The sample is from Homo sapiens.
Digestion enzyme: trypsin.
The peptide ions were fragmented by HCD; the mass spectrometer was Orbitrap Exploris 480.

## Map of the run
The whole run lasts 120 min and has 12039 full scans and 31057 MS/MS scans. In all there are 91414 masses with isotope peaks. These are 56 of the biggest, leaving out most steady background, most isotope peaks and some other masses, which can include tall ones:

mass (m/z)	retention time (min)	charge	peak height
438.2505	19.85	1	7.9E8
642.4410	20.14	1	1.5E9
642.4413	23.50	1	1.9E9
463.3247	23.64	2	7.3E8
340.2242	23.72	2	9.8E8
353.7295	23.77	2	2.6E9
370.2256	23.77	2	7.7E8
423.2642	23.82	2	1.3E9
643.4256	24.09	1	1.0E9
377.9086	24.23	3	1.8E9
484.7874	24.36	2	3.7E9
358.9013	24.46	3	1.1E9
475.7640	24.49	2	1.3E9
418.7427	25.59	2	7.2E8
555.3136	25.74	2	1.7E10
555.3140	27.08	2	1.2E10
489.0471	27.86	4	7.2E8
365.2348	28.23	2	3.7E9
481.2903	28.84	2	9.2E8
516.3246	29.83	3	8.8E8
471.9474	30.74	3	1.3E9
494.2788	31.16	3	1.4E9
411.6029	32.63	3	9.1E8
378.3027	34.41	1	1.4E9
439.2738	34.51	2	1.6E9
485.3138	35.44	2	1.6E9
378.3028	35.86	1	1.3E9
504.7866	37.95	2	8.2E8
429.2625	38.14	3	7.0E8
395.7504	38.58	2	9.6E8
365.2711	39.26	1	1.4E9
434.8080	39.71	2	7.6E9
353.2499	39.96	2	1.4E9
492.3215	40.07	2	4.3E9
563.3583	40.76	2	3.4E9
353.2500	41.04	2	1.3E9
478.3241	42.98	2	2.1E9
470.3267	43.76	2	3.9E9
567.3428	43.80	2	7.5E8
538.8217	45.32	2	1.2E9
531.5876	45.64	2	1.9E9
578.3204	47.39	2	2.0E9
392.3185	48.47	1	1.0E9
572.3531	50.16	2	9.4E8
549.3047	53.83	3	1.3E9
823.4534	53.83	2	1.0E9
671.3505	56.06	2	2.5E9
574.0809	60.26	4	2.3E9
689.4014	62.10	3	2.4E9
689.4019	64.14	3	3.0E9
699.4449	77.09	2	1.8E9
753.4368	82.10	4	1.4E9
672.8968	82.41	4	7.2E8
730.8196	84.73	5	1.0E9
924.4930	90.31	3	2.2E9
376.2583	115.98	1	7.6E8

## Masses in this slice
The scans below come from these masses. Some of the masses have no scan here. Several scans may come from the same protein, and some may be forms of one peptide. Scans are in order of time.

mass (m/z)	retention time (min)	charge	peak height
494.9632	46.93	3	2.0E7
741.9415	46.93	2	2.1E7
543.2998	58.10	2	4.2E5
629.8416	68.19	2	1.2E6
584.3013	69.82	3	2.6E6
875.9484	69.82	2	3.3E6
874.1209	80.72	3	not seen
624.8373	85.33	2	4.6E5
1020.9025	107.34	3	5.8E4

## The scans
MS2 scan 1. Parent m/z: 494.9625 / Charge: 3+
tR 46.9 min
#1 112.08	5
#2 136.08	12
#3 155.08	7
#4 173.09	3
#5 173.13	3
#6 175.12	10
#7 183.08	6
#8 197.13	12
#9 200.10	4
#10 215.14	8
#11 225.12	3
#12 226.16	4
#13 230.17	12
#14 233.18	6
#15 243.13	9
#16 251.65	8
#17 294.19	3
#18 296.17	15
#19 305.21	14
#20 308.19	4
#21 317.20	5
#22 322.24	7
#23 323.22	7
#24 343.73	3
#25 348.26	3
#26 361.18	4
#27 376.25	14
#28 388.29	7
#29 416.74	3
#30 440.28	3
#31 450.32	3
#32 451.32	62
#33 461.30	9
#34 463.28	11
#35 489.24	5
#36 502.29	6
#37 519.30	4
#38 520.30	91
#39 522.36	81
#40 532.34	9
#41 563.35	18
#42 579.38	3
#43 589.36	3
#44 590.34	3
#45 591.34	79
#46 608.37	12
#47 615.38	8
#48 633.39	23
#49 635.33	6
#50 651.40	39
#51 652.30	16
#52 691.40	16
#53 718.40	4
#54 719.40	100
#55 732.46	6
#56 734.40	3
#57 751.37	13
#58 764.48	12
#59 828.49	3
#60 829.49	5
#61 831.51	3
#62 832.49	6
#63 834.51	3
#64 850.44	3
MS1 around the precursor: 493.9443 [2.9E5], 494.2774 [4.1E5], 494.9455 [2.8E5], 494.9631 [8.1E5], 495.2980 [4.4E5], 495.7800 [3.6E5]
Candidate sequences:
#1 (+304.21)-ASGAQLEAK(+304.21) [near certain]
From: Voltage-gated monoatomic cation channel TMEM109 (TMEM109, Q9BVC6)
Annotation: y1 +K(+304.21) 451.32, y1++ 226.16, y2 +A 522.36, y3 +E 651.40, y4 +L 764.48, b1 +(+304.21)-A 376.25, b2 +S 463.28, b3 +G 520.30, b4 +A 591.34, b5 +Q 719.40, b6 +L 832.49, y3-H2O 633.39, y3-H2O++ 317.20, b3-H2O 502.29, a1 348.26, a4 563.35, a5 691.40, internal AQ 200.10, internal LE-CO 215.14, internal LE-H2O 225.12, internal LE 243.13, intact tag 305.21

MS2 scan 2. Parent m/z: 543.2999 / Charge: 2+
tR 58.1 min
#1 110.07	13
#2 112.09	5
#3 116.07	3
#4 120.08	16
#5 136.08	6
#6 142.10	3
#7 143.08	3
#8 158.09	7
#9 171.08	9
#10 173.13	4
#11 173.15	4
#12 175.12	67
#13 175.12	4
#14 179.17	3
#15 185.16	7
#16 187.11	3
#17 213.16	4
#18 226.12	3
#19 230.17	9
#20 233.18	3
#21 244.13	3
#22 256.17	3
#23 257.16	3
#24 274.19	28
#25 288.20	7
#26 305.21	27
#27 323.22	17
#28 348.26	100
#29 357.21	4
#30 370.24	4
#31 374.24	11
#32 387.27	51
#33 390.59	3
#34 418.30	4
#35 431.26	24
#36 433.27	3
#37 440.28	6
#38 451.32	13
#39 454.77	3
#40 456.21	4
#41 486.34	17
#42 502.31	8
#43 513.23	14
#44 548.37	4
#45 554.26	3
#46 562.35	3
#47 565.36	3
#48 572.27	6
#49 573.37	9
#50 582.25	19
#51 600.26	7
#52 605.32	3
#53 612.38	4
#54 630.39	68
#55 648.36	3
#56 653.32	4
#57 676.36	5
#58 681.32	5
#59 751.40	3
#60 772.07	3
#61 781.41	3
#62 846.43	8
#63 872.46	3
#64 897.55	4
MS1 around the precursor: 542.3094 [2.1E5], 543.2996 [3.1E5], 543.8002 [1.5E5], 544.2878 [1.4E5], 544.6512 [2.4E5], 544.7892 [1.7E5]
Candidate sequences:
#1 (+304.21)-C(+47.98)GSVLVR [very likely]
From: Small ribosomal subunit protein uS5 (RPS2, P15880)
Annotation: y1 +R 175.12, y2 +V 274.19, y3 +L 387.27, y4 +V 486.34, y5 +S 573.37, y6 +G 630.39, b1 +(+304.21)-C(+47.98) 456.21, b2 +G 513.23, b3 +S 600.26, y1-NH3 158.09, y2-NH3 257.16, y3-NH3 370.24, y6-H2O 612.38, b3-H2O 582.25, b4-H2O 681.32, a3 572.27, internal VL-CO 185.16, internal SV 187.11, internal VL 213.16, internal GSV-H2O 226.12, internal GSV 244.13, internal GSVL 357.21, R-NH3 immonium 112.09, intact tag 305.21

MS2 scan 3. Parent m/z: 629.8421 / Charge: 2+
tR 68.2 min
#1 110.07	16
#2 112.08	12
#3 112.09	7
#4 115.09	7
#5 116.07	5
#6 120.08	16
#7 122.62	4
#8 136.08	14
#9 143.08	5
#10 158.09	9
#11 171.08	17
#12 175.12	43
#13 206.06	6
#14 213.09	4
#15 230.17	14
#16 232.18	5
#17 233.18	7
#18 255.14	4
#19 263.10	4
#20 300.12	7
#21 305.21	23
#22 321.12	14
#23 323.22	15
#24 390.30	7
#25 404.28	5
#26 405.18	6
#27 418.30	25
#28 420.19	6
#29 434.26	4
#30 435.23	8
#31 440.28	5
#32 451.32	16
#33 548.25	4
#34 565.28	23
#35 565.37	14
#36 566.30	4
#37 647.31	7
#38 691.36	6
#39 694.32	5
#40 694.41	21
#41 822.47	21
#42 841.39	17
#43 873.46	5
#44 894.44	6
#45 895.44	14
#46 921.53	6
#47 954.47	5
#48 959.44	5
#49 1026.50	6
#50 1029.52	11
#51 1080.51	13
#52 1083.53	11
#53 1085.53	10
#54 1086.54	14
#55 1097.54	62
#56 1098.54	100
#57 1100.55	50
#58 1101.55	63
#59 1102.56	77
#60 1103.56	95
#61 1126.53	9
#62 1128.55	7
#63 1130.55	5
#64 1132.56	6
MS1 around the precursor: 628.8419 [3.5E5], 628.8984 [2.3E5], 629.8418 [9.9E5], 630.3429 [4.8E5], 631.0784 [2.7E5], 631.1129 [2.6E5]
Candidate sequences:
#1 (+304.21)-LFEQVM(+31.99)R [very likely]
From: Myeloperoxidase (MPO, P05164)
Annotation: y1 +R 175.12, y4 +QVM(+31.99) 565.28, y5 +E 694.32, y6 +F 841.39, b1 +(+304.21)-L 418.30, b2 +F 565.37, b3 +E 694.41, b4 +Q 822.47, b5 +V 921.53, y1-NH3 158.09, y2-NH3 321.12, y3-NH3 420.19, y4-NH3 548.25, a1 390.30, internal FEQ 405.18, R-NH3 immonium 112.09, F immonium 120.08, intact tag 305.21

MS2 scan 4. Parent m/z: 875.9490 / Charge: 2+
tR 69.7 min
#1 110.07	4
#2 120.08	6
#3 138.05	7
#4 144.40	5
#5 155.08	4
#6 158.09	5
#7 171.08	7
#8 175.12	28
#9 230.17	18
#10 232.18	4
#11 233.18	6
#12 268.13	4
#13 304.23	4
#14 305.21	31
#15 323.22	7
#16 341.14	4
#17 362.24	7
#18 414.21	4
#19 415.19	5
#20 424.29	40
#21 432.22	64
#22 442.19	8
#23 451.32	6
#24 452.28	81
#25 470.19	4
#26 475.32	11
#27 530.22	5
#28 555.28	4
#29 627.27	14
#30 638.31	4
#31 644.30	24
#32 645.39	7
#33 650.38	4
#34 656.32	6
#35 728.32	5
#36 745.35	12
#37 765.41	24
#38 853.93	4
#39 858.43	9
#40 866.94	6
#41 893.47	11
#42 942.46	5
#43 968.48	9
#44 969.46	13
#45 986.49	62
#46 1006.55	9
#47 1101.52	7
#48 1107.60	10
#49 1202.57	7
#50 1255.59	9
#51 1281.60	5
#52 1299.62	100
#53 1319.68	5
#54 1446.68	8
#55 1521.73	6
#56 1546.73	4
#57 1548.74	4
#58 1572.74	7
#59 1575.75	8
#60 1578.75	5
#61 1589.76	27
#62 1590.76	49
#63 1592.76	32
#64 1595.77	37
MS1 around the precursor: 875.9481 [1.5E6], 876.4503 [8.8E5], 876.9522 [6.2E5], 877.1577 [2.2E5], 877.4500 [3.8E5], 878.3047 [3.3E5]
Candidate sequences:
#1 (+304.21)-FPTDQLTPDQER [near certain]
From: Myeloperoxidase (MPO, P05164)
Annotation: y1 +R 175.12, y3 +QE 432.22, y5 +PD 644.30, y6 +T 745.35, y7 +L 858.43, y8 +Q 986.49, y9 +D 1101.52, y10 +T 1202.57, y11 +P 1299.62, b1 +(+304.21)-F 452.28, b3 +PT 650.38, b4 +D 765.41, b5 +Q 893.47, b6 +L 1006.55, b7 +T 1107.60, b9 +PD 1319.68, y1-NH3 158.09, y3-H2O 414.21, y3-NH3 415.19, y4-NH3 530.22, y5-NH3 627.27, y6-NH3 728.32, y8-H2O 968.48, y8-NH3 969.46, y11-H2O 1281.60, a1 424.29, parent-H2O++ 866.94, internal PDQ 341.14, internal PTDQ 442.19, internal PDQE 470.19, internal PTDQL 555.28, internal PTDQLT 656.32, F immonium 120.08, intact tag 305.21

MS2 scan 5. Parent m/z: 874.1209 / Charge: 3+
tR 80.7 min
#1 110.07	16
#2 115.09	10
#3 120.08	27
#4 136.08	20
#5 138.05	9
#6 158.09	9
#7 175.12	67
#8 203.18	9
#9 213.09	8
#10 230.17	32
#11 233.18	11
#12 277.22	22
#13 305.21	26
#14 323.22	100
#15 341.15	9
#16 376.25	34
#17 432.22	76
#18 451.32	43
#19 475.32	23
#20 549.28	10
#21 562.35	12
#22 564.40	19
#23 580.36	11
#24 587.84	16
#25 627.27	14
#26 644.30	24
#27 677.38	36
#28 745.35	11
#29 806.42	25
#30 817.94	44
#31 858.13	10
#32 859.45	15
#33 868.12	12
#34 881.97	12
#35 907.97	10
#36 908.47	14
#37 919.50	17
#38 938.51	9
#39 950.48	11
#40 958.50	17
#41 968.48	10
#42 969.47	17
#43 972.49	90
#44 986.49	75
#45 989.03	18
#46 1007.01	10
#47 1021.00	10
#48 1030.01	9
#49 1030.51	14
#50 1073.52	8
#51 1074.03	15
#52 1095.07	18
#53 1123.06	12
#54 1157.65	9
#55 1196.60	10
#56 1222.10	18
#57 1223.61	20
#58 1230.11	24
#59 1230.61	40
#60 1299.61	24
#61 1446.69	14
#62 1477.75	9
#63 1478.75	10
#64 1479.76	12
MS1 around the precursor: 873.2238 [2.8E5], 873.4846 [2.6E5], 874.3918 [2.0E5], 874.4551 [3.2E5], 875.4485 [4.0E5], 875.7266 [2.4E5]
Relative to scan 4, this peptide measures about 869.46 Da heavier. The peaks in common include scan 4's y1, y3, y5, y6, y8 and y11.
Candidate sequences:
#1 (+304.21)-AVSN(+0.98)EIVRFPTDQLTPDQER [near certain]
From: Myeloperoxidase (MPO, P05164)
Annotation: y1 +R 175.12, y3 +QE 432.22, y5 +PD 644.30, y6 +T 745.35, y8 +QL 986.49, y11 +PTD 1299.61, y12 +F 1446.69, y15++ +IVR 907.97, y16++ +E 972.49, y17++ +N(+0.98) 1030.01, y18++ +S 1073.52, y19++ +V 1123.06, b1 +(+304.21)-A 376.25, b2 +V 475.32, b3 +S 562.35, b4 +N(+0.98) 677.38, b5 +E 806.42, b6 +I 919.50, b8++ +VR 587.84, b12++ 817.94, b13++ +Q 881.97, b14++ +L 938.51, b15++ +T 989.03, b17++ +PD 1095.07, y1-NH3 158.09, y5-NH3 627.27, y8-H2O 968.48, y8-NH3 969.47, y17-H2O++ 1021.00, b8-NH3 1157.65, parent-H2O+++ 868.12, internal PD 213.09, internal PDQ 341.15, F immonium 120.08, intact tag 305.21, y15++ iso1 908.47, y17++ iso1 1030.51, y18++ iso1 1074.03

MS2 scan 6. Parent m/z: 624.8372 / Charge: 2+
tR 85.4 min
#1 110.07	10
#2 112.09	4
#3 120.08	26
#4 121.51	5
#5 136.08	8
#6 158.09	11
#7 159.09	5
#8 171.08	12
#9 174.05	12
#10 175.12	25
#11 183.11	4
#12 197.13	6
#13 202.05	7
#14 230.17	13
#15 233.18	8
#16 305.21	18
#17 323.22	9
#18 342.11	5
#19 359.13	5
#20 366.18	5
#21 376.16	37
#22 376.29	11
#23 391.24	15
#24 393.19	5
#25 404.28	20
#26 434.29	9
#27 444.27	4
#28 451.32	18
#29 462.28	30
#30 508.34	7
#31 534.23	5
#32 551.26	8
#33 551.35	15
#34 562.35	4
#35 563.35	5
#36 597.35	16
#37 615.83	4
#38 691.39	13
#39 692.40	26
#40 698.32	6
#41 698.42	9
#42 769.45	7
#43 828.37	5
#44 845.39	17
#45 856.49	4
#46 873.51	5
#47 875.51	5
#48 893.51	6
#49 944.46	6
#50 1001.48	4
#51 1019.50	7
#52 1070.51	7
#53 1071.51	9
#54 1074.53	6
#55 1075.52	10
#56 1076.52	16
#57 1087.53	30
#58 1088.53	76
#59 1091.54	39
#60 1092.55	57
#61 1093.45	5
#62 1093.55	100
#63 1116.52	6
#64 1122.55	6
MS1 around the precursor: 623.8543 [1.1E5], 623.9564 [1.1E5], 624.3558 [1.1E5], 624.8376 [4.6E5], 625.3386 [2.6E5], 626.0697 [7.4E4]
Candidate sequences:
#1 (+304.21)-VFFASW(+31.99)R [very likely]
From: Myeloperoxidase (MPO, P05164)
Annotation: y1 +R 175.12, y2 +W(+31.99) 393.19, y4 +AS 551.26, y5 +F 698.32, y6 +F 845.39, b1 +(+304.21)-V 404.28, b2 +F 551.35, b3 +F 698.42, b4 +A 769.45, b5 +S 856.49, y1-NH3 158.09, y2-NH3 376.16, y4-NH3 534.23, y6-NH3 828.37, a1 376.29, parent-H2O++ 615.83, internal FFA 366.18, R-NH3 immonium 112.09, F immonium 120.08, W immonium 159.09, intact tag 305.21

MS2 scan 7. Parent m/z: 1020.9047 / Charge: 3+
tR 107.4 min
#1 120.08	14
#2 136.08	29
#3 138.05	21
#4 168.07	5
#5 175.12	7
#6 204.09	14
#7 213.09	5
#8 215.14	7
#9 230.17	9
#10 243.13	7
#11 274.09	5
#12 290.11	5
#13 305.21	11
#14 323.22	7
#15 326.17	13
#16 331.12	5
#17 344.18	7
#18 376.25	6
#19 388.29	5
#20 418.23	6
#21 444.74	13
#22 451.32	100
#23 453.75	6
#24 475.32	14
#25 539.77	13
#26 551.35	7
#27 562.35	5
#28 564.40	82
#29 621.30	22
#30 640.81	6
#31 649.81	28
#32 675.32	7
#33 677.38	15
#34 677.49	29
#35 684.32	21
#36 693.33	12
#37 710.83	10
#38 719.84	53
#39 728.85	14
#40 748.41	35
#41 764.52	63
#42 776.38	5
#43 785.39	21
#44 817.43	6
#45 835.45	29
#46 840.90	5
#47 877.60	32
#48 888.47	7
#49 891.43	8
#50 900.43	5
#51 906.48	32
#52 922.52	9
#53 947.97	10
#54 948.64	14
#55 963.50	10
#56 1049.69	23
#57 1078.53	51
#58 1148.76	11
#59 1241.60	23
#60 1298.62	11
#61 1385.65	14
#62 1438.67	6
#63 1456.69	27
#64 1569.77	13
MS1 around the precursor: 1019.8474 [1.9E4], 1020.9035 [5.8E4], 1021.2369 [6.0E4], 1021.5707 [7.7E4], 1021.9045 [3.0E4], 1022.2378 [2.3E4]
Candidate sequences:
#1 (+304.21)-AVSDASAGDYGSAIETLVTAISLIK(+304.21) [near certain]
From: Cleavage and polyadenylation specificity factor subunit 6 (CPSF6, Q16630)
Annotation: y1 +K(+304.21) 451.32, y2 +I 564.40, y3 +L 677.49, y4 +S 764.52, y5 +I 877.60, y6 +A 948.64, y7 +T 1049.69, y8 +V 1148.76, b1 +(+304.21)-A 376.25, b2 +V 475.32, b3 +S 562.35, b4 +D 677.38, b5 +A 748.41, b6 +S 835.45, b7 +A 906.48, b8 +G 963.50, b9 +D 1078.53, b10 +Y 1241.60, b11 +G 1298.62, b12 +S 1385.65, b13 +A 1456.69, b14 +I 1569.77, b6-H2O 817.43, b7-H2O 888.47, b13-H2O 1438.67, internal TL 215.14, internal IE 243.13, internal IET-H2O 326.17, internal SAGD 331.12, internal IET 344.18, Y immonium 136.08, intact tag 305.21

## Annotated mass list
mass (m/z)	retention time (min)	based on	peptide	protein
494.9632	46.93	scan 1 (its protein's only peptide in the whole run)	(+304.21)-ASGAQLEAK(+304.21)	TMEM109 (rests on one peptide)
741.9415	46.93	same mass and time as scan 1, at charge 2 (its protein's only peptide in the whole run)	(+304.21)-ASGAQLEAK(+304.21)	TMEM109 (rests on one peptide)
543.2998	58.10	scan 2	(+304.21)-C(+47.98)GSVLVR	RPS2
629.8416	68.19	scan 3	(+304.21)-LFEQVM(+31.99)R	MPO
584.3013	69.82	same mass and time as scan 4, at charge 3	(+304.21)-FPTDQLTPDQER	MPO
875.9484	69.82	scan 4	(+304.21)-FPTDQLTPDQER	MPO
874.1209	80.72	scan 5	(+304.21)-AVSN(+0.98)EIVRFPTDQLTPDQER	MPO
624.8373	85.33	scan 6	(+304.21)-VFFASW(+31.99)R	MPO
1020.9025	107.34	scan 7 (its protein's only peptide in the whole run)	(+304.21)-AVSDASAGDYGSAIETLVTAISLIK(+304.21)	CPSF6 (rests on one peptide)

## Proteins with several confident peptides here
- Scans 3, 4, 5 and 6: 4 peptides of Myeloperoxidase (MPO, P05164). These scans cover residues 229-248, 530-536 and 572-578 of its 745 residues.